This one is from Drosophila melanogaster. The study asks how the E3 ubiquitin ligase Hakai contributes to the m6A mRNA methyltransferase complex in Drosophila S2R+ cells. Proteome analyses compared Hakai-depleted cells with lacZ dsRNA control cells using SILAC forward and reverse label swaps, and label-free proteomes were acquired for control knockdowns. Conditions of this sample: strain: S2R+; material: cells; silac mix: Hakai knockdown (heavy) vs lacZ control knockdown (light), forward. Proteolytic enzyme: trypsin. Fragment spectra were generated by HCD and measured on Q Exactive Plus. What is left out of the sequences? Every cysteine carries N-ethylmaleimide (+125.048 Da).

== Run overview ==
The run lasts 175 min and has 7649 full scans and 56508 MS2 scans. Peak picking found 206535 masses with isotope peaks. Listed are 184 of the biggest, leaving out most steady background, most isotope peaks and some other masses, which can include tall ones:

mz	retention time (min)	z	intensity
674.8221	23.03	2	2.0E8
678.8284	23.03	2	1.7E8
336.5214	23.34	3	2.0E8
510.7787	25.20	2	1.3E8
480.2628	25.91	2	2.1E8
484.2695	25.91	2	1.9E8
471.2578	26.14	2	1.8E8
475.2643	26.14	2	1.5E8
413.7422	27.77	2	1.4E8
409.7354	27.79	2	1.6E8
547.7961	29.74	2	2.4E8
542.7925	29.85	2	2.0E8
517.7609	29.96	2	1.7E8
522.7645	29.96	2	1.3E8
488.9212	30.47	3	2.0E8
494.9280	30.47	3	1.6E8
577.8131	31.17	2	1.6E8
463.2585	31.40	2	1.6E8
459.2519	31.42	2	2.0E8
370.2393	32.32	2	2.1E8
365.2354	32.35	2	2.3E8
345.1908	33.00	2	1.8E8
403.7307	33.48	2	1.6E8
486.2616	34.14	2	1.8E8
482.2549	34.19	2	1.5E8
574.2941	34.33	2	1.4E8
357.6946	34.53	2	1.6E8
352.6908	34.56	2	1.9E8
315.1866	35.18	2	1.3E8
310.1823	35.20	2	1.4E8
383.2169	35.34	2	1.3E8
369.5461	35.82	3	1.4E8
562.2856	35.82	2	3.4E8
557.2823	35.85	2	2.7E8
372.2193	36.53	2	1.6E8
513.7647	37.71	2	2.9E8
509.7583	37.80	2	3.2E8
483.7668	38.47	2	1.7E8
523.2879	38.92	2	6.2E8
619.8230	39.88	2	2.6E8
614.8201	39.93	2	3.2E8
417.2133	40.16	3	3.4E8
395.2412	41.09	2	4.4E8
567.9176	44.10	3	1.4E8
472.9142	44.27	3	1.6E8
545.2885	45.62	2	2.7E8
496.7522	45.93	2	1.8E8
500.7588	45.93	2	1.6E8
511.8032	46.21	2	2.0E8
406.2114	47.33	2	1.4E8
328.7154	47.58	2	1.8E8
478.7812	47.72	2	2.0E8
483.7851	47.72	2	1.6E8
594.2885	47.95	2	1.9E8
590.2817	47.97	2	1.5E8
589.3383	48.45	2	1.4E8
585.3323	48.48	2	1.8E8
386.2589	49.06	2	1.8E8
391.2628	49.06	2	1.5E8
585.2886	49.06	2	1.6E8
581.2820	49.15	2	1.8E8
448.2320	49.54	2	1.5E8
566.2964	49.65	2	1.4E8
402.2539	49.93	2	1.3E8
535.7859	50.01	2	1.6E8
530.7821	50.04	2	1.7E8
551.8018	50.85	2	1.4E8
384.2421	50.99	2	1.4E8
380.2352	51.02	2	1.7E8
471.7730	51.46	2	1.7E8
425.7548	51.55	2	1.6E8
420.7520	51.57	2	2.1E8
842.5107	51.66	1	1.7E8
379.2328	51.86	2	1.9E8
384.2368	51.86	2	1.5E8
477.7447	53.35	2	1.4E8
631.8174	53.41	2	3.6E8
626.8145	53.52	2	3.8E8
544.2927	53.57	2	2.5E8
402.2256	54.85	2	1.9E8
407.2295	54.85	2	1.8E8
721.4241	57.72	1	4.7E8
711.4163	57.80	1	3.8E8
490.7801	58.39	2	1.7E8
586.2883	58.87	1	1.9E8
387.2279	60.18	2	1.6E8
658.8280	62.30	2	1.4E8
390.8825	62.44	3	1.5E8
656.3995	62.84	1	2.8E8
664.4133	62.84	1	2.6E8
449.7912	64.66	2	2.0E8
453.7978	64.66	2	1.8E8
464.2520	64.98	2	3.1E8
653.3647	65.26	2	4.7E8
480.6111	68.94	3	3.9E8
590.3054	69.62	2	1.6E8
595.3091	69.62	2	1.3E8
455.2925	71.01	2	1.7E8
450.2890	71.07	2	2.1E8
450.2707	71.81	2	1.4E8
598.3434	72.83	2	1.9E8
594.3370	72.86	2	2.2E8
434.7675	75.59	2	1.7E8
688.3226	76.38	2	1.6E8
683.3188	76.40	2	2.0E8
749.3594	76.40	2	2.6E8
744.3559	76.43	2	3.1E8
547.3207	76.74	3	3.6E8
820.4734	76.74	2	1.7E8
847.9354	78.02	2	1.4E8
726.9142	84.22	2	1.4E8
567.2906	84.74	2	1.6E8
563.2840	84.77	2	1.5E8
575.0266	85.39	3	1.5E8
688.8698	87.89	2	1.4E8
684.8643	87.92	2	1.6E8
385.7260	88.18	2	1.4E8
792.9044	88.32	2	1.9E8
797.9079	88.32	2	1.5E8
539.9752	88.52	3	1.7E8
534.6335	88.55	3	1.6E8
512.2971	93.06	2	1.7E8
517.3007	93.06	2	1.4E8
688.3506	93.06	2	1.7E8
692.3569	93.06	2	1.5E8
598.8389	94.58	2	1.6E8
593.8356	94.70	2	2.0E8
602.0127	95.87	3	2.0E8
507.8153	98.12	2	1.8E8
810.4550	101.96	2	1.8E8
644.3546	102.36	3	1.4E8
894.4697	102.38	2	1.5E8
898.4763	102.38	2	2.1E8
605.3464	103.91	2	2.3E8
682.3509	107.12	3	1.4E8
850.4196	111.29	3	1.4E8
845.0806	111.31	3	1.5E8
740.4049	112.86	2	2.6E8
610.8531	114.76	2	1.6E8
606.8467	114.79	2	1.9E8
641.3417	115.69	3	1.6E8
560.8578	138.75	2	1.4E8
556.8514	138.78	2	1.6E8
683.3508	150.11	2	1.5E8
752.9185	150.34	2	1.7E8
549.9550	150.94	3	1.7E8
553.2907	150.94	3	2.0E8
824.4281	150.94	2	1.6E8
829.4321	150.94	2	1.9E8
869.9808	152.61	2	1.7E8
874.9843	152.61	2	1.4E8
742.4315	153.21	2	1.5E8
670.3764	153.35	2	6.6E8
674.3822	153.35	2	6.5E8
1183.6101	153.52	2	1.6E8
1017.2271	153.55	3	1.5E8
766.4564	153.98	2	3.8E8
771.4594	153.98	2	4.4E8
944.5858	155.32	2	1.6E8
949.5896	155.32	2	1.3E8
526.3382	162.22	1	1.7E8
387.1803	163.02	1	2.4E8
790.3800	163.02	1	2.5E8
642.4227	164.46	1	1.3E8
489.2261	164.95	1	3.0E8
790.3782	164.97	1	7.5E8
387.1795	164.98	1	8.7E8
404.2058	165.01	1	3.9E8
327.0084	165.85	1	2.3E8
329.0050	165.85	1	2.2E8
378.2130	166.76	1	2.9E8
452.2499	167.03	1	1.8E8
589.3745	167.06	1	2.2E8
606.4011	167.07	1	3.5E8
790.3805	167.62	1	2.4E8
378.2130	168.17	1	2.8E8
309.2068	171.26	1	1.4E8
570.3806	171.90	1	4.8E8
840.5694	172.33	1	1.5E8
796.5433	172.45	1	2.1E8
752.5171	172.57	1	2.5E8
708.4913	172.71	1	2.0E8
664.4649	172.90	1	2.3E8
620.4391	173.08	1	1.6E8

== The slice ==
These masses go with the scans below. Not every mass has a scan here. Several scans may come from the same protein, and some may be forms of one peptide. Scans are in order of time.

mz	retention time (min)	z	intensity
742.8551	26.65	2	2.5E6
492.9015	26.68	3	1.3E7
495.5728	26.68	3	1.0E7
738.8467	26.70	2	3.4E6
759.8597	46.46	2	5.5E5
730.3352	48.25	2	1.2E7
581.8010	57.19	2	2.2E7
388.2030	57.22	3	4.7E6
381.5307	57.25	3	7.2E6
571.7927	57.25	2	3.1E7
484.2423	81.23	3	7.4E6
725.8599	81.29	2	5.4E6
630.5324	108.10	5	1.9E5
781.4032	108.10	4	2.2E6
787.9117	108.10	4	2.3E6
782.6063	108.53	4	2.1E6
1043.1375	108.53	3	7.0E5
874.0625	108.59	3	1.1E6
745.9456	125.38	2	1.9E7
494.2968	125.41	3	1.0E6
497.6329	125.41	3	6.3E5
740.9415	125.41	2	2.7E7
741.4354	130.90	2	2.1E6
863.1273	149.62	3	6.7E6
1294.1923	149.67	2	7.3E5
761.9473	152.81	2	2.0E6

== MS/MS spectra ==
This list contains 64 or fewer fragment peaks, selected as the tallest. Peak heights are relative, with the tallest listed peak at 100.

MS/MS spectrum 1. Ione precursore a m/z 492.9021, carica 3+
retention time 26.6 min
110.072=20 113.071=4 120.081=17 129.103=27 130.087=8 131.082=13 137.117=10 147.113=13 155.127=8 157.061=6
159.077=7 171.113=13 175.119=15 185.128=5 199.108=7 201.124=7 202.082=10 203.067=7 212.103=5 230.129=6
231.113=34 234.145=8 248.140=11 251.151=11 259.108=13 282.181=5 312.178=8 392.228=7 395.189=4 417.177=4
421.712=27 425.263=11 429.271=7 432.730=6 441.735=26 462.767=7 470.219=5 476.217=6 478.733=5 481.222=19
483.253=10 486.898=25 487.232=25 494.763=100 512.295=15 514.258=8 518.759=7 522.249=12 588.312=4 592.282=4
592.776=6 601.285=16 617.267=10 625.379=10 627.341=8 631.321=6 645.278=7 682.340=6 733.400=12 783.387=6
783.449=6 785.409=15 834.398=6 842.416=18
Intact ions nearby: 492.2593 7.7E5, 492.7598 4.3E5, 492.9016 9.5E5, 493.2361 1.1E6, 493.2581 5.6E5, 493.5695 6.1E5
Peak assignments: y1 +K = 147.11; y2 +S = 234.15; y3^2 +Y = 199.11; y5 +HP = 631.32; y7 +PN = 842.42; y7^2 = 421.71; y8^2 +N = 478.73; y9^2 +S = 522.25; y11^2 +GT = 601.29; y1-H2O = 129.10; y1-NH3 = 130.09; y8-NH3^2 = 470.22; y11-H2O^2 = 592.28; y11-NH3^2 = 592.78; b2-NH3 = 259.11; b4-NH3 = 417.18; b6-H2O = 617.27; a2 = 248.14; precursor-H2O^3 = 486.90; H immonium = 110.07; F immonium = 120.08; precursor-H2O^3 M+1 = 487.23
Likeliest peptide: QFGTSNPNHPYSK
Confidence: 99%
Alternative assignments: n/a
Source protein: LD25351p (Papss, Q961A8)

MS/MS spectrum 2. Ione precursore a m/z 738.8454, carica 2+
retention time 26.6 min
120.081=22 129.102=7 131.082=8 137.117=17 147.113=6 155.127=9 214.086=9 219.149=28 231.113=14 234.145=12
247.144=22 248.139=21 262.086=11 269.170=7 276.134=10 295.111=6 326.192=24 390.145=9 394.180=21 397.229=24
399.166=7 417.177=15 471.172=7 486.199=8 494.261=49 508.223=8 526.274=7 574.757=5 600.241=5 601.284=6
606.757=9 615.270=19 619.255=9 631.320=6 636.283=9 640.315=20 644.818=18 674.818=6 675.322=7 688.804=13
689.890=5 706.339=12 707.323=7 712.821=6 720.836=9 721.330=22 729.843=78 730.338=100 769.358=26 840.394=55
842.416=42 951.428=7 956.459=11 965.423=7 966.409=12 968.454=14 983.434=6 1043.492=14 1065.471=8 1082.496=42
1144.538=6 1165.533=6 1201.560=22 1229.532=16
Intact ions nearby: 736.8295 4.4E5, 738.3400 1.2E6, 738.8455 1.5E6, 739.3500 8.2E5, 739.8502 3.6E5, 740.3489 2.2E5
Same neutral mass as scan 1, at another charge and at about the same time. Shared peaks include scan 1's y1, y2, y5, y7 and y11^2.
Peak assignments: y1 +K = 147.11; y2 +S = 234.15; y4 +PY = 494.26; y5 +H = 631.32; y7 +PN = 842.42; y8 +N = 956.46; y9 +S = 1043.49; y10 +T = 1144.54; y11 +G = 1201.56; y11^2 = 601.28; y12^2 +F = 674.82; b2 +QF = 276.13; b9 = 983.43; y1-H2O = 129.10; b4-NH3 = 417.18; b9-H2O = 965.42; b9-NH3 = 966.41; a2 = 248.14; precursor-H2O^2 = 729.84; precursor-NH3^2 = 730.34; F immonium = 120.08; y12^2 M+1 = 675.32
Likeliest peptide: QFGTSNPNHPYSK
Confidence: 90%
Alternative assignments: n/a
Source protein: LD25351p (Papss, Q961A8)

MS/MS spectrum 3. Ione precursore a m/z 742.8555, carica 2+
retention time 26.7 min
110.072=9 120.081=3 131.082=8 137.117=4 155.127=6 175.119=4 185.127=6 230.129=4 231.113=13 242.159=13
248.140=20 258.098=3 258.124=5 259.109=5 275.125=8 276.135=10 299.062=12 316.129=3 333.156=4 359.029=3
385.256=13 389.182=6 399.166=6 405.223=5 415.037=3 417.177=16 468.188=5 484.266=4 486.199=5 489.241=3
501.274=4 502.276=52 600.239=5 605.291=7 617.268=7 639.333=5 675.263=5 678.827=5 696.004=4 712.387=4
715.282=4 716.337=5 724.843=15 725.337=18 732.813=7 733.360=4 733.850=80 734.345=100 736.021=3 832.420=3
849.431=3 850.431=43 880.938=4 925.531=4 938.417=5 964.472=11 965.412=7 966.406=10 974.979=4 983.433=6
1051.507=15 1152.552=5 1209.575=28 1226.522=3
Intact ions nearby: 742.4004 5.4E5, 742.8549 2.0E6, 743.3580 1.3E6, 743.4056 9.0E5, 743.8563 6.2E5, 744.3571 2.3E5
Relative to scan 1, this peptide measures about 8.01 Da heavier. Moved by the same mass, divided by the ion's charge: that scan's y1 to 155.13, y2 to 242.16, y5 to 639.33, y7 to 850.43, y11^2 to 605.29.
Peak assignments: y1 +K(+8) = 155.13; y2 +S = 242.16; y3 +Y = 405.22; y4 +P = 502.28; y5 +H = 639.33; y7 +PN = 850.43; y8 +N = 964.47; y9 +S = 1051.51; y10 +T = 1152.55; y11 +G = 1209.58; y11^2 = 605.29; y12^2 +F = 678.83; b2 +QF = 276.14; b3 +G = 333.16; b9 = 983.43; y1-H2O = 137.12; y4-H2O = 484.27; y7-H2O = 832.42; b2-H2O = 258.12; b2-NH3 = 259.11; b3-NH3 = 316.13; b4-NH3 = 417.18; b6-H2O = 617.27; b9-NH3 = 966.41; b11-NH3 = 1226.52; a2 = 248.14; precursor-H2O^2 = 733.85; precursor-NH3^2 = 734.35; H immonium = 110.07; F immonium = 120.08
Likeliest peptide: QFGTSNPNHPYSK(+8)
Confidence: 99%
Alternative assignments: n/a
Source protein: LD25351p (Papss, Q961A8)

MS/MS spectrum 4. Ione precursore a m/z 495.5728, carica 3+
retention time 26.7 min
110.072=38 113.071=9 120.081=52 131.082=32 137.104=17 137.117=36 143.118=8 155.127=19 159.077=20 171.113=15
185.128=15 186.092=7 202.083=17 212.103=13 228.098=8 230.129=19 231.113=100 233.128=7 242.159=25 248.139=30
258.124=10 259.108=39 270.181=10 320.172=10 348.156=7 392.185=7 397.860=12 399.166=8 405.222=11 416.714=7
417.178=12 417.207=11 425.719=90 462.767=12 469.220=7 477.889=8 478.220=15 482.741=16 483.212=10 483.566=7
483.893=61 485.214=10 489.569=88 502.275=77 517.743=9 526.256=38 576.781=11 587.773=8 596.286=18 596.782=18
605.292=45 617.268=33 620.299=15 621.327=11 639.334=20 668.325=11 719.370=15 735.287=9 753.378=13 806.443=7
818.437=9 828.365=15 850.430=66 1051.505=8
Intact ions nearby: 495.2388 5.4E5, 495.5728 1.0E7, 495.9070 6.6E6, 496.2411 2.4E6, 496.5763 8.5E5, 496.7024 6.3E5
The same neutral mass as scan 3, at another charge and at about the same time. Shared peaks include that scan's y1, y2, y3, y4, y5, y7, y9 and y11^2.
Peak assignments: y1 +K(+8) = 155.13; y2 +S = 242.16; y3 +Y = 405.22; y4 +P = 502.28; y5 +H = 639.33; y5^2 = 320.17; y6 +N = 753.38; y7 +P = 850.43; y7^2 = 425.72; y8^2 +N = 482.74; y9 +S = 1051.51; y9^2 = 526.26; y10^2 +T = 576.78; y11^2 +G = 605.29; y1-H2O = 137.12; y2-NH3^2 = 113.07; y5-H2O = 621.33; y7-H2O^2 = 416.71; y7-NH3^2 = 417.21; y9-NH3^2 = 517.74; y11-H2O^2 = 596.29; y11-NH3^2 = 596.78; b2-H2O = 258.12; b2-NH3 = 259.11; b4-NH3 = 417.18; b6-H2O = 617.27; b8-H2O = 828.37; b9-H2O^2 = 483.21; a2 = 248.14; precursor-H2O^3 = 489.57; internal GT-CO = 131.08; internal GT = 159.08; internal SN = 202.08; internal NP = 212.10; internal PYS = 348.16; internal HPYS = 485.21; H immonium = 110.07; F immonium = 120.08
Likeliest peptide: QFGTSNPNHPYSK(+8)
Confidence: 99%
Alternative assignments: n/a
Source protein: LD25351p (Papss, Q961A8)

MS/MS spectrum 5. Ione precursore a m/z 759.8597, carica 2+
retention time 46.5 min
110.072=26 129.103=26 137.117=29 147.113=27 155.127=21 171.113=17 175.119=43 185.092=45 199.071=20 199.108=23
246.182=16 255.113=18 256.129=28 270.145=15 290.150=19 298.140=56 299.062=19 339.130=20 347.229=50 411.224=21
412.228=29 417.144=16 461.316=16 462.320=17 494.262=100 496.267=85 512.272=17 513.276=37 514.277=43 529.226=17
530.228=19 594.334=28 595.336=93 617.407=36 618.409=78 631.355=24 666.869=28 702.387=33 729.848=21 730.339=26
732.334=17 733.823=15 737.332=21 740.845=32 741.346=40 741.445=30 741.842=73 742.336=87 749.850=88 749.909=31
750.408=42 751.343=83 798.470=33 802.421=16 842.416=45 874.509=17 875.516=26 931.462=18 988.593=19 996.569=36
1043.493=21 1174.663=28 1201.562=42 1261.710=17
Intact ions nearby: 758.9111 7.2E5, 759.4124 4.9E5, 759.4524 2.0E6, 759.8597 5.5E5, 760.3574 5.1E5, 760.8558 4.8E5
Peak assignments: y1 +K = 147.11; y4 +PYS = 494.26; y7 +PNH = 842.42; y9 +SN = 1043.49; y11 +GT = 1201.56; y1-H2O = 129.10; a2 = 290.15; precursor-NH3^2 = 751.34; H immonium = 110.07
Likeliest peptide: (ac)-QFGTSNPNHPYSK
Confidence: 35%
Alternative assignments: something unlisted (prob. 65%)
Source protein: LD25351p (Papss, Q961A8), if the peptide is right

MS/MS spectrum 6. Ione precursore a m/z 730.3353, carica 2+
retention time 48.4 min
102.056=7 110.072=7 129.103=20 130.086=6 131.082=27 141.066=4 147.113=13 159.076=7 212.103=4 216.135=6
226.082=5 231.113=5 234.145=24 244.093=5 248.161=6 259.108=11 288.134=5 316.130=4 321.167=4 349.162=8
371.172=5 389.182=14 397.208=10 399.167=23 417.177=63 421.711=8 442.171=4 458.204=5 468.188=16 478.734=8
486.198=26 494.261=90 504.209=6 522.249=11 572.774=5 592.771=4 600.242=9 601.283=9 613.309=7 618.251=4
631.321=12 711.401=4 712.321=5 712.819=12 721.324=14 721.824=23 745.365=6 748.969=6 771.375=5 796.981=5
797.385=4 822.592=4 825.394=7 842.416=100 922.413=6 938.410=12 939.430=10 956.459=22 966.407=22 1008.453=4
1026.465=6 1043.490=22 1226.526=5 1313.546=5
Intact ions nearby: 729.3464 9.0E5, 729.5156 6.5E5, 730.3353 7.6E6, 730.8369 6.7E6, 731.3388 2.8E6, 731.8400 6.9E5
Compared with scan 2, the neutral mass is about 17.02 Da lighter. The peaks in common include that scan's y1, y2, y4, y5, y7, y8, y9 and y11^2. Moved by the same mass: that scan's b2 to 259.11, b9 to 966.41.
Peak assignments: y1 +K = 147.11; y2 +S = 234.15; y3 +Y = 397.21; y4 +P = 494.26; y5 +H = 631.32; y6 +N = 745.37; y7 +P = 842.42; y7^2 = 421.71; y8 +N = 956.46; y8^2 = 478.73; y9 +S = 1043.49; y9^2 = 522.25; y10^2 +T = 572.77; y11^2 +G = 601.28; b2 +(pyro)-QF = 259.11; b3 +G = 316.13; b4 +T = 417.18; b5 +S = 504.21; b6 +N = 618.25; b9 +PNH = 966.41; b11 +PY = 1226.53; b12 +S = 1313.55; y1-H2O = 129.10; y1-NH3 = 130.09; y2-H2O = 216.14; y5-H2O = 613.31; y7-NH3 = 825.39; y8-NH3 = 939.43; y9-NH3 = 1026.47; y11-NH3^2 = 592.77; b4-H2O = 399.17; b5-H2O = 486.20; b6-H2O = 600.24; a2 = 231.11; a3 = 288.13; a4 = 389.18; a9 = 938.41; precursor-H2O^2 = 721.32; precursor-NH3^2 = 721.82; internal GT-CO = 131.08; internal GT-H2O = 141.07; internal GT = 159.08; internal NP = 212.10; internal PNH = 349.16; H immonium = 110.07
Likeliest peptide: (pyro)-QFGTSNPNHPYSK
Confidence: 99%
Alternative assignments: n/a
Source protein: LD25351p (Papss, Q961A8)

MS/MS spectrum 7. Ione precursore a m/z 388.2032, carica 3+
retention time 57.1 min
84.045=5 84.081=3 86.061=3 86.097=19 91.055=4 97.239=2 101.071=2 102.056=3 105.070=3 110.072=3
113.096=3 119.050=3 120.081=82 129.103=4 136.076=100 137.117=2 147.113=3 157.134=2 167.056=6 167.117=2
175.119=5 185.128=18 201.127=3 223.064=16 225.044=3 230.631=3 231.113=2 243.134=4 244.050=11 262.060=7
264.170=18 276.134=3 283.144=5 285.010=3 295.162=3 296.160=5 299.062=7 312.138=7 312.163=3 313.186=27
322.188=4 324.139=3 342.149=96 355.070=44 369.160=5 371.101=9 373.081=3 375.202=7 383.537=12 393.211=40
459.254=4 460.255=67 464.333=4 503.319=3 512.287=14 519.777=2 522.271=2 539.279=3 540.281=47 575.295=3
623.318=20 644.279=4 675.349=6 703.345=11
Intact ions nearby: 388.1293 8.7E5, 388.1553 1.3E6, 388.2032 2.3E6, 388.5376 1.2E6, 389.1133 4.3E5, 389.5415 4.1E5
Peak assignments: y1 +R(+10) = 185.13; y2 +Q = 313.19; y3 +F = 460.26; y3^2 = 230.63; y4 +Y = 623.32; y4^2 = 312.16; b2 +R(+10)P = 264.17; b3 +E = 393.21; b4 +F = 540.28; b5 +Y = 703.35; y1-H2O = 167.12; y2-NH3 = 296.16; b3-H2O = 375.20; b4-H2O = 522.27; a4 = 512.29; a5 = 675.35; internal FQ = 276.13; E-H2O immonium = 84.05; Q immonium = 101.07; E immonium = 102.06; F immonium = 120.08; Y immonium = 136.08
Likeliest peptide: R(+10)PEFYFQR(+10)
Confidence: 99%
Alternative assignments: n/a
Source protein: LD25351p (Papss, Q961A8)

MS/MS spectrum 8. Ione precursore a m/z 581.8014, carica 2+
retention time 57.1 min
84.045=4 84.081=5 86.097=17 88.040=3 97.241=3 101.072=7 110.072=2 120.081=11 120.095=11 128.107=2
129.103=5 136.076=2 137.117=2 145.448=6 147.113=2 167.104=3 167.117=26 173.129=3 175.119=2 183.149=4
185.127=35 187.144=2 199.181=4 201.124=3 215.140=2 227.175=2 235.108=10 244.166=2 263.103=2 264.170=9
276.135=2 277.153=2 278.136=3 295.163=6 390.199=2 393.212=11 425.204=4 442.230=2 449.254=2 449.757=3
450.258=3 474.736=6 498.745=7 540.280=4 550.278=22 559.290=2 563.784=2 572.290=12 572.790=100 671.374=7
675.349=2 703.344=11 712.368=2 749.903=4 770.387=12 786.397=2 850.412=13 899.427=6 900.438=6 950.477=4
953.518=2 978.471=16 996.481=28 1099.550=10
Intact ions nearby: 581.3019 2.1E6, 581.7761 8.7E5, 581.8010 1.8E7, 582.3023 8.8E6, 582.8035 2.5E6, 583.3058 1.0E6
The same neutral mass as scan 7, in a different charge state and at about the same time. The peaks in common include scan 7's b2, b3, b4, b5 and y1.
Peak assignments: y1 +R(+10) = 185.13; y5 = 770.39; y6 +E = 899.43; y7 +P = 996.48; y7^2 = 498.75; b2 +R(+10)P = 264.17; b3 +E = 393.21; b4 +F = 540.28; b5 +Y = 703.34; b6 +F = 850.41; b7 +Q = 978.47; y1-H2O = 167.12; a5 = 675.35; a7 = 950.48; precursor-H2O^2 = 572.79; internal FQ = 276.14; E-H2O immonium = 84.05; Q immonium = 101.07; F immonium = 120.08; Y immonium = 136.08; y6 M+1 = 900.44
Likeliest peptide: R(+10)PEFYFQR(+10)
Confidence: 99%
Alternative assignments: n/a
Source protein: LD25351p (Papss, Q961A8)

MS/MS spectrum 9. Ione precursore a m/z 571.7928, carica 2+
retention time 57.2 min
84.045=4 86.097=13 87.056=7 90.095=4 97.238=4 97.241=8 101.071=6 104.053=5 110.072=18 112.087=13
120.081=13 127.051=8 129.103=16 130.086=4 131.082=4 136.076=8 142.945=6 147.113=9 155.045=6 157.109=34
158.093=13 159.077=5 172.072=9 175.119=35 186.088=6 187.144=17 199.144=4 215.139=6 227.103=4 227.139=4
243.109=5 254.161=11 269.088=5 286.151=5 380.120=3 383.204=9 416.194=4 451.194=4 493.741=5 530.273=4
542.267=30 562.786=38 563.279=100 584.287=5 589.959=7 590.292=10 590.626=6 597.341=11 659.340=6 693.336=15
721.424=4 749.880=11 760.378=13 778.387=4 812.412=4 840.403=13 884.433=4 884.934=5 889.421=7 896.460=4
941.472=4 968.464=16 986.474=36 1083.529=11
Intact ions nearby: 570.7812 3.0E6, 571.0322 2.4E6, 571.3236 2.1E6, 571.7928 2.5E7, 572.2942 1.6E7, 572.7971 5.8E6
Peak assignments: y1 +R = 175.12; y5 = 760.38; y6 +E = 889.42; y7 +P = 986.47; y7^2 = 493.74; b2 +RP = 254.16; b3 +E = 383.20; b4 +F = 530.27; b5 +Y = 693.34; b6 +F = 840.40; b7 +Q = 968.46; y1-H2O = 157.11; y1-NH3 = 158.09; y2-NH3 = 286.15; a6 = 812.41; precursor-H2O^2 = 562.79; precursor-NH3^2 = 563.28; internal PE = 227.10; E-H2O immonium = 84.05; Q immonium = 101.07; R-NH3 immonium = 112.09; F immonium = 120.08; Y immonium = 136.08
Likeliest peptide: RPEFYFQR
Confidence: 99%
Alternative assignments: n/a
Source protein: LD25351p (Papss, Q961A8)

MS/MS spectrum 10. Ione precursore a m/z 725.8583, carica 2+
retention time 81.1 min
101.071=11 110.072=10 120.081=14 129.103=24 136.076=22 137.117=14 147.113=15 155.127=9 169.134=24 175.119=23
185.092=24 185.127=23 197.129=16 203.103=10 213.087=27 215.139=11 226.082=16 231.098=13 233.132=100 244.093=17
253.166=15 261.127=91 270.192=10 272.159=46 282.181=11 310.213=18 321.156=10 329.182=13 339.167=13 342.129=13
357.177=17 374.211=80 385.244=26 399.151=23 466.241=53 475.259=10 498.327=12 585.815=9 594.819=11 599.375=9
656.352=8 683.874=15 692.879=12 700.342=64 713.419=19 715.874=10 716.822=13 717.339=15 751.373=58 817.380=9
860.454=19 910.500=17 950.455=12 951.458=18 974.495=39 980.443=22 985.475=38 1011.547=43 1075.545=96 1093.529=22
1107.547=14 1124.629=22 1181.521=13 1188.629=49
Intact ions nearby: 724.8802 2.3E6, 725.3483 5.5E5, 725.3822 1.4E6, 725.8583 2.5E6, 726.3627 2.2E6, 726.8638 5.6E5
Peak assignments: y1 +R = 175.12; y3 +QY = 466.24; y6 +GLD = 751.37; y9 +WED = 1181.52; b2 +IR = 270.19; b5 +WED = 700.34; b8 +GLD = 985.48; y2-NH3 = 321.16; y5-NH3^2 = 339.17; b2-NH3 = 253.17; precursor-NH3^2 = 717.34; internal LDQ = 357.18; Q immonium = 101.07; Y immonium = 136.08
Likeliest peptide: IRWEDGLDQYR
Confidence: 90%
Alternative assignments: n/a
Source protein: LD25351p (Papss, Q961A8)

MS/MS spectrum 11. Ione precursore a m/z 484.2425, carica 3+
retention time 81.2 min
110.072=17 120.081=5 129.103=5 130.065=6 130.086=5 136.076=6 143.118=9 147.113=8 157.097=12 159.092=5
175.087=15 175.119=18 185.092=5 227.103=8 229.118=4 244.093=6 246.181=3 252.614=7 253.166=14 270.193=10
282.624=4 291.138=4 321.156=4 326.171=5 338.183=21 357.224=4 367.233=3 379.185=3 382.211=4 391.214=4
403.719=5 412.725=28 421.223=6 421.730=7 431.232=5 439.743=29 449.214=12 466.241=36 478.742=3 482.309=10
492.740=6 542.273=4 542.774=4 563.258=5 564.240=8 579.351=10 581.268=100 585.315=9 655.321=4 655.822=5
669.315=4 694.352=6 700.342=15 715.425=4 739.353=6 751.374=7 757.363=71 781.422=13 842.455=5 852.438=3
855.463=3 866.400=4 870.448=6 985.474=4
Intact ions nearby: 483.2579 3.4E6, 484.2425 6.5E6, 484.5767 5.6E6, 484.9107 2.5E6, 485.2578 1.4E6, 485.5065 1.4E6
Same neutral mass as scan 10, at another charge and at about the same time. Recurring here: scan 10's b2, b5, b8, y1, y3 and y6.
Peak assignments: y1 +R = 175.12; y2 +Y = 338.18; y3 +Q = 466.24; y4 +D = 581.27; y4^2 = 291.14; y5 +L = 694.35; y6 +G = 751.37; y7 +D = 866.40; y10^2 +RWE = 669.32; b2 +IR = 270.19; b4 +WE = 585.32; b5 +D = 700.34; b6 +G = 757.36; b6^2 = 379.19; b7 +L = 870.45; b8 +D = 985.47; y2-NH3 = 321.16; y3-NH3 = 449.21; y4-H2O = 563.26; y4-NH3 = 564.24; y4-NH3^2 = 282.62; b2-NH3 = 253.17; b6-H2O = 739.35; b7-H2O = 852.44; a7 = 842.46; internal LD = 229.12; internal DQ = 244.09; Y immonium = 136.08; W immonium = 159.09
Likeliest peptide: IRWEDGLDQYR
Confidence: 99%
Alternative assignments: n/a
Source protein: LD25351p (Papss, Q961A8)

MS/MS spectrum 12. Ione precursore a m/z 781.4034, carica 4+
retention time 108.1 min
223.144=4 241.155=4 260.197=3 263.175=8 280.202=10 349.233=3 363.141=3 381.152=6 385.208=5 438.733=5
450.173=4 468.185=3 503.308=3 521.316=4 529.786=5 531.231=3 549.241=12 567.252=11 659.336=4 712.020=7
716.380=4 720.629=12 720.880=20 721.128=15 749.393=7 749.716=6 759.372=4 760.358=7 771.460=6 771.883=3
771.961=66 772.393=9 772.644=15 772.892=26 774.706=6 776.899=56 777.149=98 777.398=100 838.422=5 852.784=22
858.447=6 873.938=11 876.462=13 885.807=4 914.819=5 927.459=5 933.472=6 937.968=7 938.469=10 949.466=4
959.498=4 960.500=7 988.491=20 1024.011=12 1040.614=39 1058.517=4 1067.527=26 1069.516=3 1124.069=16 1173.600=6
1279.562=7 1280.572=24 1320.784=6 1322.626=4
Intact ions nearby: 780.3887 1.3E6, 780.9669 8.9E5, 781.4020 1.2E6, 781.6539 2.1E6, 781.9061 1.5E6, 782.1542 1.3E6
Peak assignments: y2 +LK = 260.20; y8 = 933.47; y14^2 = 838.42; y15^2 +A = 873.94; y16^2 +Q = 937.97; y17^2 +T = 988.49; y18^2 +A = 1024.01; y19^2 +S = 1067.53; y19^3 = 712.02; y21^2 +VL = 1173.60; y23^3 +PI = 852.78; y24^3 +V = 885.81; y25^3 +S = 914.82; y26^3 +H = 960.50; y26^4 = 720.63; b3 +ENH = 381.15; b4 +S = 468.19; b5 +V = 567.25; b8 +PIV = 876.46; b8^2 = 438.73; b21^2 = 1124.07; b21^3 = 749.72; y13-NH3^2 = 772.39; y19-H2O^2 = 1058.52; b3-H2O = 363.14; b4-H2O = 450.17; b5-H2O = 549.24; b7-H2O = 759.37; b7-NH3 = 760.36; b8-H2O = 858.45; b10-H2O^2 = 529.79; b15-H2O^2 = 772.89; precursor-H2O^4 = 776.90; precursor-NH3^4 = 777.15; y26^4 M+1 = 720.88; y26^4 M+2 = 721.13; precursor-NH3^4 M+1 = 777.40; y16^2 M+1 = 938.47
Likeliest peptide: ENHSVPIVLSATQADKDRLDGCSSLTLK
Confidence: 99%
Alternative assignments: n/a
Source protein: LD25351p (Papss, Q961A8)

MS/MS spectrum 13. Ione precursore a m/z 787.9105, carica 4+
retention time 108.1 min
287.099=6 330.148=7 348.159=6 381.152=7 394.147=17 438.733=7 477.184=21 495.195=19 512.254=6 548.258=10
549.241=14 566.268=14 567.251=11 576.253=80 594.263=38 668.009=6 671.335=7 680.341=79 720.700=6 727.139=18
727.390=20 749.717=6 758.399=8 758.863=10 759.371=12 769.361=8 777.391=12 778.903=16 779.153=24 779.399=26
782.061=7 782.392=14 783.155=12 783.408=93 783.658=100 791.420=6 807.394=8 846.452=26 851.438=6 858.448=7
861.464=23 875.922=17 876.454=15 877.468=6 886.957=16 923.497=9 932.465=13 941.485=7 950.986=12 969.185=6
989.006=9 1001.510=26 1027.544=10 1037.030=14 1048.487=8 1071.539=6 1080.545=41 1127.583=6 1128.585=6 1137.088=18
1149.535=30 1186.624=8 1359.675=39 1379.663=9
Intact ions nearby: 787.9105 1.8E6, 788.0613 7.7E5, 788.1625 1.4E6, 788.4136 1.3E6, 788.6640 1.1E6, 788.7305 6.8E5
Against scan 12, the neutral mass is about 26.03 Da heavier. Recurring here: scan 12's b3, b5, b8 and b8^2. Shifted by that mass, divided by the ion's charge: scan 12's y14^2 to 851.44, y15^2 to 886.96, y16^2 to 950.99, y17^2 to 1001.51, y18^2 to 1037.03.
Peak assignments: y8 = 941.49; y14^2 = 851.44; y15^2 +A = 886.96; y16^2 +Q = 950.99; y17^2 +T = 1001.51; y17^3 = 668.01; y18^2 +A = 1037.03; y19^2 +S = 1080.55; y19^3 = 720.70; y20^2 +L = 1137.09; y20^3 = 758.40; y21^2 +V = 1186.62; y21^3 = 791.42; y23^3 +PI = 861.46; y25^3 +SV = 923.50; y26^3 +H = 969.19; y26^4 = 727.14; b3 +ENH = 381.15; b5 +SV = 567.25; b7 +PI = 777.39; b8 +V = 876.45; b8^2 = 438.73; y19-H2O^2 = 1071.54; y20-NH3^2 = 1128.59; b5-H2O = 549.24; b8-H2O = 858.45; precursor-H2O^4 = 783.41; precursor-NH3^4 = 783.66; y26^4 M+1 = 727.39
Likeliest peptide: ENHSVPIVLSATQADK(+8)DR(+10)LDGCSSLTLK(+8)
Confidence: 90%
Alternative assignments: n/a
Source protein: LD25351p (Papss, Q961A8)

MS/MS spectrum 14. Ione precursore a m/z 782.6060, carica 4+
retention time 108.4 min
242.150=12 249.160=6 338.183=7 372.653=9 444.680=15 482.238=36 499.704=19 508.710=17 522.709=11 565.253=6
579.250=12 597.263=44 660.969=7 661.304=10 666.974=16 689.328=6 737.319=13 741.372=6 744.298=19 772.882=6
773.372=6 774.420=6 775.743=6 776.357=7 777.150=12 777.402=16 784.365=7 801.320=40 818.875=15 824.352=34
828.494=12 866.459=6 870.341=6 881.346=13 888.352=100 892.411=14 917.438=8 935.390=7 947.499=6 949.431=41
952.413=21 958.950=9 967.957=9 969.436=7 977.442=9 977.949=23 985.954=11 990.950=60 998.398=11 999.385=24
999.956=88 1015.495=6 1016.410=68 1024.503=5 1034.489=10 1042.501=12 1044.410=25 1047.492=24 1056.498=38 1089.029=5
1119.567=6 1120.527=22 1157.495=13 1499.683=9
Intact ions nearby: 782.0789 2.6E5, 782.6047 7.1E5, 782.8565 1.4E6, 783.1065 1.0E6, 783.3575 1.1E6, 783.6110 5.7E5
Peak assignments: y2 +YR = 338.18; y4 +GS = 482.24; y5 +D = 597.26; y6 +M(ox) = 744.30; y6^2 = 372.65; y7 +G = 801.32; y8 +S = 888.35; y8^2 = 444.68; y9 +Q = 1016.41; y9^2 = 508.71; y10^2 +L = 565.25; y17^2 = 985.95; y18^2 +L = 1042.50; b7 = 881.35; b8 +Y = 1044.41; b8^2 = 522.71; b9 +L = 1157.50; b9^2 = 579.25; b12 +QTL = 1499.68; b13^2 +H = 818.88; b14^2 +F = 892.41; b15^2 +N = 949.43; b16^2 +T = 999.96; b16^3 = 666.97; b17^2 +L = 1056.50; b18^2 +Q = 1120.53; b19^3 +S = 776.36; y8-CH4SO = 824.35; y8-H2O = 870.34; y9-CH4SO = 952.41; y9-H2O = 998.40; y9-NH3 = 999.39; y9-H2O^2 = 499.70; y13-H2O^2 = 737.32; y17-NH3^2 = 977.44; b16-H2O^2 = 990.95; b17-H2O^2 = 1047.49; internal LQ = 242.15
Likeliest peptide: GFM(ox)REDEYLQTLHFNTLQSGM(ox)DGSYR
Confidence: 99%
Alternative assignments: n/a
Source protein: LD25351p (Papss, Q961A8)

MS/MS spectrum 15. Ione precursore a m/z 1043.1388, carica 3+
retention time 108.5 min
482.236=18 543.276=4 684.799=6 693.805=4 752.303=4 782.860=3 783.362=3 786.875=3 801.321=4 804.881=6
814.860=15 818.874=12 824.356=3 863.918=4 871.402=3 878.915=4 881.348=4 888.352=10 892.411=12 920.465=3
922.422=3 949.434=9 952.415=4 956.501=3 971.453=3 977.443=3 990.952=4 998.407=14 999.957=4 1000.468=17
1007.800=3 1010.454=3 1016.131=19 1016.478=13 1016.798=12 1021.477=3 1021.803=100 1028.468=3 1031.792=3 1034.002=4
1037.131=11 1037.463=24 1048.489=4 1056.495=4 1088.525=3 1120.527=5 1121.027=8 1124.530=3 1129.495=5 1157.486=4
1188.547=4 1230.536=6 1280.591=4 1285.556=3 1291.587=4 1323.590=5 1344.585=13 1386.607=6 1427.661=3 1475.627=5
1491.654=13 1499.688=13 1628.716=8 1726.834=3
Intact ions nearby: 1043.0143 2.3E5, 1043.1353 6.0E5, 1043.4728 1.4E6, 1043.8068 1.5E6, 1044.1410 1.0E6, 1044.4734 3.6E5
Same neutral mass as scan 14, at another charge and at about the same time. Shared peaks include that scan's b14^2, b15^2, b16^2, b17^2, b18^2, y4, y7 and y8.
Peak assignments: y4 = 482.24; y7 +GM(ox)D = 801.32; y8 +S = 888.35; y10 +LQ = 1129.50; y11 +T = 1230.54; y12 +N = 1344.59; y13 +F = 1491.65; y14 +H = 1628.72; y14^2 = 814.86; y15^2 +L = 871.40; y20^2 = 1188.55; b6 = 752.30; b7 +E = 881.35; b9 +YL = 1157.49; b10 +Q = 1285.56; b11 +T = 1386.61; b11^2 = 693.81; b12 +L = 1499.69; b13^2 +H = 818.87; b14^2 +F = 892.41; b15^2 +N = 949.43; b16^2 +T = 999.96; b17^2 +L = 1056.50; b18^2 +Q = 1120.53; b22^2 = 1323.59; y8-CH4SO = 824.36; y9-CH4SO = 952.42; y9-H2O = 998.41; y12-CH4SO = 1280.59; y13-CH4SO = 1427.66; y14-CH4SO^2 = 782.86; y17-NH3^2 = 977.44; b11-H2O^2 = 684.80; b16-H2O^2 = 990.95; precursor-CH4SO^3 = 1021.80; precursor-H2O^3 = 1037.13; precursor-NH3^3 = 1037.46; y14-CH4SO^2 M+1 = 783.36; b18^2 M+1 = 1121.03
Likeliest peptide: GFM(ox)REDEYLQTLHFNTLQSGM(ox)DGSYR
Confidence: 99%
Alternative assignments: n/a
Source protein: LD25351p (Papss, Q961A8)

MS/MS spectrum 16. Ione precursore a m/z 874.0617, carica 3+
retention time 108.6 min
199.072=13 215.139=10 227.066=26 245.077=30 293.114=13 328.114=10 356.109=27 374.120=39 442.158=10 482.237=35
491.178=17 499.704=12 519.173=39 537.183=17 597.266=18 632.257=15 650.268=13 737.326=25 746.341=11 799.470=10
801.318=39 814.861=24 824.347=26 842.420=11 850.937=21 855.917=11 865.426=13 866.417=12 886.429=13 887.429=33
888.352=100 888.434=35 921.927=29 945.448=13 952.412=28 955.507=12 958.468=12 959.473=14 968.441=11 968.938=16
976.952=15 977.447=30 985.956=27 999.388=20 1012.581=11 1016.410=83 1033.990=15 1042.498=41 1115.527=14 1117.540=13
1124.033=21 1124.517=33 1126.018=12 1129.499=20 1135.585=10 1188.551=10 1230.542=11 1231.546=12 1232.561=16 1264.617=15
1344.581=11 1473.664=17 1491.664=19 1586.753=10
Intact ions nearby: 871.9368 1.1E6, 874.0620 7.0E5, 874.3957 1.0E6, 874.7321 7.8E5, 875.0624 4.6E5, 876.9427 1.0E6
Compared with scan 15, this peptide measures about 507.23 Da lighter. The peaks in common include scan 15's y4, y7, y8, y11, y12, y14^2 and y20^2. Moved by the same mass, divided by the ion's charge: that scan's b6 to 245.08 (b2 here), b7 to 374.12 (b3 here), b9 to 650.27 (b5 here), b16^2 to 746.34 (b12^2 here).
Peak assignments: y4 = 482.24; y5 +D = 597.27; y7 +GM(ox) = 801.32; y8 +S = 888.35; y9 +Q = 1016.41; y11 +TL = 1230.54; y12 +N = 1344.58; y14^2 +HF = 814.86; y16^2 +TL = 921.93; y17^2 +Q = 985.96; y18^2 +L = 1042.50; y19^2 +Y = 1124.03; y20^2 +E = 1188.55; b2 +ED = 245.08; b3 +E = 374.12; b4 +Y = 537.18; b5 +L = 650.27; b12 = 1491.66; b12^2 = 746.34; y7-CH4SO = 737.33; y9-CH4SO = 952.41; y9-NH3 = 999.39; y9-H2O^2 = 499.70; y17-H2O^2 = 976.95; y17-NH3^2 = 977.45; y18-NH3^2 = 1033.99; b2-H2O = 227.07; b3-H2O = 356.11; b4-H2O = 519.17; b5-H2O = 632.26; b12-H2O = 1473.66; b13-H2O = 1586.75; internal TL = 215.14; internal EY = 293.11; y11 M+1 = 1231.55
Likeliest peptide: EDEYLQTLHFNTLQSGM(ox)DGSYR
Confidence: 98%
Alternative assignments: n/a
Source protein: LD25351p (Papss, Q961A8)

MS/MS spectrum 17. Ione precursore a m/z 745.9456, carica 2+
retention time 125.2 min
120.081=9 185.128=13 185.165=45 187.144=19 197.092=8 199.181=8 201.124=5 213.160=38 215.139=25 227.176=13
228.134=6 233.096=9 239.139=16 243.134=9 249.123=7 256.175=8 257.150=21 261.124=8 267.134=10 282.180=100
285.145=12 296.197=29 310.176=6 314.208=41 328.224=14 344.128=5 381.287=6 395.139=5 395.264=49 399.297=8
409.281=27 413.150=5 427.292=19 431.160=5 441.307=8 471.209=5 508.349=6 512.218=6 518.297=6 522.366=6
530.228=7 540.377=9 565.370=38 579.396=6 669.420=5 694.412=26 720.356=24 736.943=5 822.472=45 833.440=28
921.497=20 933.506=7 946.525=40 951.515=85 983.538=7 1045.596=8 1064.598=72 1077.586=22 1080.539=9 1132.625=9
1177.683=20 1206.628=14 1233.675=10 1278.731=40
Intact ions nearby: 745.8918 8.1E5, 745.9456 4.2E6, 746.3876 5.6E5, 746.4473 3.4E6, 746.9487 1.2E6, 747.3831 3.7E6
Peak assignments: y1 +R(+10) = 185.13; y2 +P = 282.18; y3 +I = 395.26; y4 +I = 508.35; y5 +G = 565.37; y6 +E = 694.41; y7 +Q = 822.47; y8 +E = 951.52; y9 +L = 1064.60; y10 +L = 1177.68; y11 +T = 1278.73; b2 +LV = 213.16; b3 +T = 314.21; b4 +L = 427.29; b5 +L = 540.38; b6 +E = 669.42; b9 +QEG = 983.54; y8-H2O = 933.51; b3-H2O = 296.20; b4-H2O = 409.28; b5-H2O = 522.37; a2 = 185.17; a4 = 399.30; precursor-H2O^2 = 736.94; internal TL-CO = 187.14; internal LL-CO = 199.18; internal VT = 201.12; internal TL = 215.14; internal LL = 227.18; internal LE = 243.13; internal TLL = 328.22
Likeliest peptide: LVTLLEQEGIIPR(+10)
Confidence: 99%
Alternative assignments: n/a
Source protein: LD25351p (Papss, Q961A8)

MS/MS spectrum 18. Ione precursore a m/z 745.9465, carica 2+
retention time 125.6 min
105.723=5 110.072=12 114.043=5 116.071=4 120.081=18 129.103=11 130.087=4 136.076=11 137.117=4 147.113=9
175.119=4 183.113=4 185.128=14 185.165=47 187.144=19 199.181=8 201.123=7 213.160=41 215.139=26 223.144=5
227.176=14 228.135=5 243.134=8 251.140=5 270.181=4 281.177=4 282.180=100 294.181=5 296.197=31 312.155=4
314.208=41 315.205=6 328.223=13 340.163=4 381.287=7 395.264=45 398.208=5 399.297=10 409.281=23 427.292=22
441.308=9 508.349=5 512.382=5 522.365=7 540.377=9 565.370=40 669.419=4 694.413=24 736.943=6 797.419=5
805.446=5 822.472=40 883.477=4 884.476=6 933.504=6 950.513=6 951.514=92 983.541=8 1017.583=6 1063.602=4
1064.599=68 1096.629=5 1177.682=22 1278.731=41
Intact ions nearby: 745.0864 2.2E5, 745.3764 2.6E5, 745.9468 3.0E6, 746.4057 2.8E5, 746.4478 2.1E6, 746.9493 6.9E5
The same precursor as scan 17 and at about the same time. Recurring here: scan 17's y4, y5, y6, y7, y8, y9, y10 and y11.
Peak assignments: y1 +R(+10) = 185.13; y2 +P = 282.18; y3 +I = 395.26; y4 +I = 508.35; y5 +G = 565.37; y6 +E = 694.41; y7 +Q = 822.47; y8 +E = 951.51; y9 +L = 1064.60; y10 +L = 1177.68; y11 +T = 1278.73; b2 +LV = 213.16; b3 +T = 314.21; b4 +L = 427.29; b5 +L = 540.38; b6 +E = 669.42; b9 +QEG = 983.54; b10 +I = 1096.63; y7-NH3 = 805.45; y8-H2O = 933.50; b3-H2O = 296.20; b4-H2O = 409.28; b5-H2O = 522.37; a2 = 185.17; a4 = 399.30; a5 = 512.38; precursor-H2O^2 = 736.94; internal VT-H2O = 183.11; internal TL-CO = 187.14; internal LL-CO = 199.18; internal VT = 201.12; internal TL = 215.14; internal LL = 227.18; internal LE = 243.13; internal TLL = 328.22
Likeliest peptide: LVTLLEQEGIIPR(+10)
Confidence: 99%
Alternative assignments: n/a
Source protein: LD25351p (Papss, Q961A8)

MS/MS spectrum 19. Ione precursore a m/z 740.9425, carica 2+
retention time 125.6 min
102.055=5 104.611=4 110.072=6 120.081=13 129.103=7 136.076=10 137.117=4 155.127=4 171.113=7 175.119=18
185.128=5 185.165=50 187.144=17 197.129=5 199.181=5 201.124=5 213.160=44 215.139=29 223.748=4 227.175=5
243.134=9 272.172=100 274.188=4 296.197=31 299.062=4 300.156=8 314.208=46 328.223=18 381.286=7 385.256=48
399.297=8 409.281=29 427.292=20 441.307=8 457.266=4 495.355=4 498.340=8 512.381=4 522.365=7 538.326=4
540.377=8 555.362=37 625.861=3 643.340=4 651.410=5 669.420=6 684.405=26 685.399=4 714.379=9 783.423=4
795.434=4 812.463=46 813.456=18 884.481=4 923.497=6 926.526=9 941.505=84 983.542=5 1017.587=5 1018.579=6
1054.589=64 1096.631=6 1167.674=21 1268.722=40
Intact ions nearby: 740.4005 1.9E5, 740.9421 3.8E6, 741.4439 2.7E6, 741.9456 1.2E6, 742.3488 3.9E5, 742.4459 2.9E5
Compared with scan 17, the neutral mass is about 10.01 Da lighter. The peaks in common include that scan's b2, b3, b4, b5, b6 and b9. Shifted by that mass: scan 17's y1 to 175.12, y2 to 272.17, y3 to 385.26, y4 to 498.34, y5 to 555.36.
Peak assignments: y1 +R = 175.12; y2 +P = 272.17; y3 +I = 385.26; y4 +I = 498.34; y5 +G = 555.36; y6 +E = 684.41; y7 +Q = 812.46; y8 +E = 941.51; y9 +L = 1054.59; y10 +L = 1167.67; y11 +T = 1268.72; b2 +LV = 213.16; b3 +T = 314.21; b4 +L = 427.29; b5 +L = 540.38; b6 +E = 669.42; b8 +QE = 926.53; b9 +G = 983.54; b10 +I = 1096.63; y7-NH3 = 795.43; y8-H2O = 923.50; y11-H2O^2 = 625.86; b3-H2O = 296.20; b4-H2O = 409.28; b5-H2O = 522.37; b6-H2O = 651.41; a2 = 185.17; a4 = 399.30; a5 = 512.38; internal GI = 171.11; internal TL-CO = 187.14; internal TL-H2O = 197.13; internal LL-CO = 199.18; internal VT = 201.12; internal TL = 215.14; internal LL = 227.18; internal LE = 243.13; internal EGI = 300.16; internal TLL = 328.22; internal TLLE = 457.27; E immonium = 102.06
Likeliest peptide: LVTLLEQEGIIPR
Confidence: 99%
Alternative assignments: n/a
Source protein: LD25351p (Papss, Q961A8)

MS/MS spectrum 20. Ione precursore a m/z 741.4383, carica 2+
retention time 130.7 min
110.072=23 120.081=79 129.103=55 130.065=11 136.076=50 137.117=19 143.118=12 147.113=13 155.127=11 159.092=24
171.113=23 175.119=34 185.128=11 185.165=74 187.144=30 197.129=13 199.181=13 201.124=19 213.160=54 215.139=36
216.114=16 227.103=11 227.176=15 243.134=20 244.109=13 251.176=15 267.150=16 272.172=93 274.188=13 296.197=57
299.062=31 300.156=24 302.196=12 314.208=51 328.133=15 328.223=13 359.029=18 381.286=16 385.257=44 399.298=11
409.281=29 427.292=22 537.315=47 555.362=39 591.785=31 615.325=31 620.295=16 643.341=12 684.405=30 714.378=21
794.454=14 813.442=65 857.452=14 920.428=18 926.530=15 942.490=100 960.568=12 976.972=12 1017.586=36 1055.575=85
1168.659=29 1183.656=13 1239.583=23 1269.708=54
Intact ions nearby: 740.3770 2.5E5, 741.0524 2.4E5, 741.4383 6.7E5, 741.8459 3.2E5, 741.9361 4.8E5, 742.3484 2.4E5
Compared with scan 19, the neutral mass is about 0.99 Da heavier. The peaks in common include scan 19's b2, b3, b4, y1, y2, y3, y5 and y6. Moved by the same mass: scan 19's y7 to 813.44, y8 to 942.49, y9 to 1055.58, y10 to 1168.66, y11 to 1269.71.
Peak assignments: y1 +R = 175.12; y2 +P = 272.17; y3 +I = 385.26; y5 +GI = 555.36; y6 +E = 684.41; y7 +Q(deam) = 813.44; y8 +E = 942.49; y9 +L = 1055.58; y10 +L = 1168.66; y11 +T = 1269.71; b2 +LV = 213.16; b3 +T = 314.21; b4 +L = 427.29; b3-H2O = 296.20; b4-H2O = 409.28; a2 = 185.17; a4 = 399.30; internal GI-CO = 143.12; internal GI = 171.11; internal TL-CO = 187.14; internal TL-H2O = 197.13; internal LL-CO = 199.18; internal VT = 201.12; internal TL = 215.14; internal LL = 227.18; internal LE = 243.13; internal EGI = 300.16; internal TLL = 328.22
Likeliest peptide: LVTLLEQ(deam)EGIIPR
Confidence: 90%
Alternative assignments: n/a
Source protein: LD25351p (Papss, Q961A8)

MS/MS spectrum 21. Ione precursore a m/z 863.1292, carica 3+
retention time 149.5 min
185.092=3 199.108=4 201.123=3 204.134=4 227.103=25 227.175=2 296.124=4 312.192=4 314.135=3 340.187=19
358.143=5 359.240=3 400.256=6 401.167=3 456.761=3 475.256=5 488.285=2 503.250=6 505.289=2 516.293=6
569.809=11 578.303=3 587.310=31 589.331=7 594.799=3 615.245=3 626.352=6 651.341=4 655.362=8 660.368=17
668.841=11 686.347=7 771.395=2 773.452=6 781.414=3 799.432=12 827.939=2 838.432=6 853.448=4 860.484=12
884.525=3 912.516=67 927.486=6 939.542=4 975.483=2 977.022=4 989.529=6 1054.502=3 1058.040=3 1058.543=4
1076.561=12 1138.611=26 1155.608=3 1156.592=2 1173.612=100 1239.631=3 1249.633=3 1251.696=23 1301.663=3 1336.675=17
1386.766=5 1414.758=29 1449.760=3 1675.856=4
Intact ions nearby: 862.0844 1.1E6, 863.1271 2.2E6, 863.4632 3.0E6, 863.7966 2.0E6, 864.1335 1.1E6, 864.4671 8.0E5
Peak assignments: y3 +ALR = 359.24; y4 +E = 488.29; y5 +T = 589.33; y6 +A = 660.37; y7 +I = 773.45; y8 +S = 860.48; y9 +E = 989.53; y10 +S = 1076.56; y11 +P = 1173.61; y11^2 = 587.31; y12 +Y = 1336.68; y12^2 = 668.84; y13 +L = 1449.76; y15 +PE = 1675.86; y15^2 = 838.43; b2 +SL = 201.12; b6 = 686.35; b7 +L = 799.43; b8 +L = 912.52; b8^2 = 456.76; b9^2 +P = 505.29; b10 +E = 1138.61; b10^2 = 569.81; b11 +L = 1251.70; b11^2 = 626.35; b12 +Y = 1414.76; y11-H2O = 1155.61; y11-NH3 = 1156.59; y11-H2O^2 = 578.30; b7-H2O = 781.41; a8 = 884.53; a12 = 1386.77; internal PS = 185.09; internal PE-CO = 199.11; internal PE = 227.10; internal LL = 227.18; internal PSE-H2O = 296.12; internal PSE = 314.14; internal LPE = 340.19; internal PSES = 401.17; internal PELY = 503.25
Likeliest peptide: SLRDVDLLPELYPSESIATEALR
Confidence: 99%
Alternative assignments: n/a
Source protein: LD25351p (Papss, Q961A8)

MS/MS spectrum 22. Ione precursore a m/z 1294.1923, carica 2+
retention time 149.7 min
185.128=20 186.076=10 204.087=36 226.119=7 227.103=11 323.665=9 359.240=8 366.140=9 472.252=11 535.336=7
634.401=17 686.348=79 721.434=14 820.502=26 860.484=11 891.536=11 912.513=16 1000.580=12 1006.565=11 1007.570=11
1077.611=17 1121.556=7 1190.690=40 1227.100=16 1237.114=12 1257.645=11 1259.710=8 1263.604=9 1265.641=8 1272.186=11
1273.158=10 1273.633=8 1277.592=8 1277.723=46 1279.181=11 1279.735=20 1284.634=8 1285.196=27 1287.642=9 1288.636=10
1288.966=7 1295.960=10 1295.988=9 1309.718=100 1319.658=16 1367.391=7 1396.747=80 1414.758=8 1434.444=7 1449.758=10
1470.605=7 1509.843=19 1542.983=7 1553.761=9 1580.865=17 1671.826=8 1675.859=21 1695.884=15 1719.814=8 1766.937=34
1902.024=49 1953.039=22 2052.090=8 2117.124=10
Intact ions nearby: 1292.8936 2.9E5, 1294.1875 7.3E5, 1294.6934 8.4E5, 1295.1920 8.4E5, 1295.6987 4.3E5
Same neutral mass as scan 21, in a different charge state and at about the same time. The peaks in common include that scan's b6, b8, b12, y3, y8, y13 and y15.
Peak assignments: y3 +ALR = 359.24; y8 = 860.48; y13 = 1449.76; y15 +PE = 1675.86; y17 +LL = 1902.02; b4 = 472.25; b6 +VD = 686.35; b8 +LL = 912.51; b12 = 1414.76; y12-NH3 = 1319.66; b12-H2O = 1396.75
Likeliest peptide: SLRDVDLLPELYPSESIATEALR
Confidence: 90%
Alternative assignments: n/a
Source protein: LD25351p (Papss, Q961A8)

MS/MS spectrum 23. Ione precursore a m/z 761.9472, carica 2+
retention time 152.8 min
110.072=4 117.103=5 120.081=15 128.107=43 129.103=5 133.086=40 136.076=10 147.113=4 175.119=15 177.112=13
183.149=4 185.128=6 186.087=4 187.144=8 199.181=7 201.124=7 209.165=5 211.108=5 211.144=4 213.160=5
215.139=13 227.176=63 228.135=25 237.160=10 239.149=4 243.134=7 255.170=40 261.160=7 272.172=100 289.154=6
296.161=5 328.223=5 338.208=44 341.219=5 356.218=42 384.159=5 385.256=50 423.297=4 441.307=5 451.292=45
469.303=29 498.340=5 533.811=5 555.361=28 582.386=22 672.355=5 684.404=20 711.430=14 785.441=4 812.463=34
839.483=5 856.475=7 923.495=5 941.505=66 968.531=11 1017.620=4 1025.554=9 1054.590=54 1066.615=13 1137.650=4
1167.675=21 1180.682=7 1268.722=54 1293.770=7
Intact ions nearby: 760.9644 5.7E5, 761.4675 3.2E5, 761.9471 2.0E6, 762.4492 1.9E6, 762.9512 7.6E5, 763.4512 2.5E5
Relative to scan 19, this peptide measures about 42.01 Da heavier. The peaks in common include scan 19's y4, y5, y6, y7, y8, y9, y10 and y11. Moved by the same mass: scan 19's b2 to 255.17, b3 to 356.22, b4 to 469.30, b5 to 582.39, b6 to 711.43.
Peak assignments: y1 +R = 175.12; y2 +P = 272.17; y3 +I = 385.26; y4 +I = 498.34; y5 +G = 555.36; y6 +E = 684.40; y7 +Q = 812.46; y8 +E = 941.51; y9 +L = 1054.59; y10 +L = 1167.68; y11 +T = 1268.72; b2 +(ac)-LV = 255.17; b3 +T = 356.22; b4 +L = 469.30; b5 +L = 582.39; b6 +E = 711.43; b7 +Q = 839.48; b8 +E = 968.53; b9 +G = 1025.55; y8-H2O = 923.50; b2-H2O = 237.16; b3-H2O = 338.21; b4-H2O = 451.29; a1 = 128.11; a2 = 227.18; a3 = 328.22; a4 = 441.31; internal IP-CO = 183.15; internal TL-CO = 187.14; internal VT = 201.12; internal IP = 211.14; internal TL = 215.14; internal LE = 243.13
Likeliest peptide: (ac)-LVTLLEQEGIIPR
Confidence: 85%
Alternative assignments: something unlisted (prob. 15%)
Source protein: LD25351p (Papss, Q961A8)

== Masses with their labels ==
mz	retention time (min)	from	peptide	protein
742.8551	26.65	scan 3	QFGTSNPNHPYSK(+8)	Papss
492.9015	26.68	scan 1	QFGTSNPNHPYSK	Papss
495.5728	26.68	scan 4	QFGTSNPNHPYSK(+8)	Papss
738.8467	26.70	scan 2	QFGTSNPNHPYSK	Papss
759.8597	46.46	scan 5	(ac)-QFGTSNPNHPYSK (only a guess)	Papss, if the peptide is right
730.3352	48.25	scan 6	(pyro)-QFGTSNPNHPYSK	Papss
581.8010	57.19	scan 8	R(+10)PEFYFQR(+10)	Papss
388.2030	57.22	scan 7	R(+10)PEFYFQR(+10)	Papss
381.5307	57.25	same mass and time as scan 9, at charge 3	RPEFYFQR	Papss
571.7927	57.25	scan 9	RPEFYFQR	Papss
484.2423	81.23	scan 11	IRWEDGLDQYR	Papss
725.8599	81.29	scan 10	IRWEDGLDQYR	Papss
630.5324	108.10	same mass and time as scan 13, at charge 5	ENHSVPIVLSATQADK(+8)DR(+10)LDGCSSLTLK(+8)	Papss
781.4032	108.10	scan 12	ENHSVPIVLSATQADKDRLDGCSSLTLK	Papss
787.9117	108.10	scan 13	ENHSVPIVLSATQADK(+8)DR(+10)LDGCSSLTLK(+8)	Papss
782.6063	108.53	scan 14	GFM(ox)REDEYLQTLHFNTLQSGM(ox)DGSYR	Papss
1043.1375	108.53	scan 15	GFM(ox)REDEYLQTLHFNTLQSGM(ox)DGSYR	Papss
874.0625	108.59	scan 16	EDEYLQTLHFNTLQSGM(ox)DGSYR	Papss
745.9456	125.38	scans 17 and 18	LVTLLEQEGIIPR(+10)	Papss
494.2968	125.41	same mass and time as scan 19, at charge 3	LVTLLEQEGIIPR	Papss
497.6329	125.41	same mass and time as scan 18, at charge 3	LVTLLEQEGIIPR(+10)	Papss
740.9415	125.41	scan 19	LVTLLEQEGIIPR	Papss
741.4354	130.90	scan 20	LVTLLEQ(deam)EGIIPR	Papss
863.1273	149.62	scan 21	SLRDVDLLPELYPSESIATEALR	Papss
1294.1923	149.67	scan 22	SLRDVDLLPELYPSESIATEALR	Papss
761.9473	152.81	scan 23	(ac)-LVTLLEQEGIIPR	Papss

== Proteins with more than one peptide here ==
- Scans 1, 2, 3, 4, 6, 7, 8, 9, 10, 11, 12, 13, 14, 15, 16, 17, 18, 19, 20, 21, 22 and 23: 8 peptides of LD25351p (Papss, Q961A8). These scans cover residues 210-245, 277-330, 341-348, 356-368 and 388-398 of its 629 residues. Scan 5 may belong here too.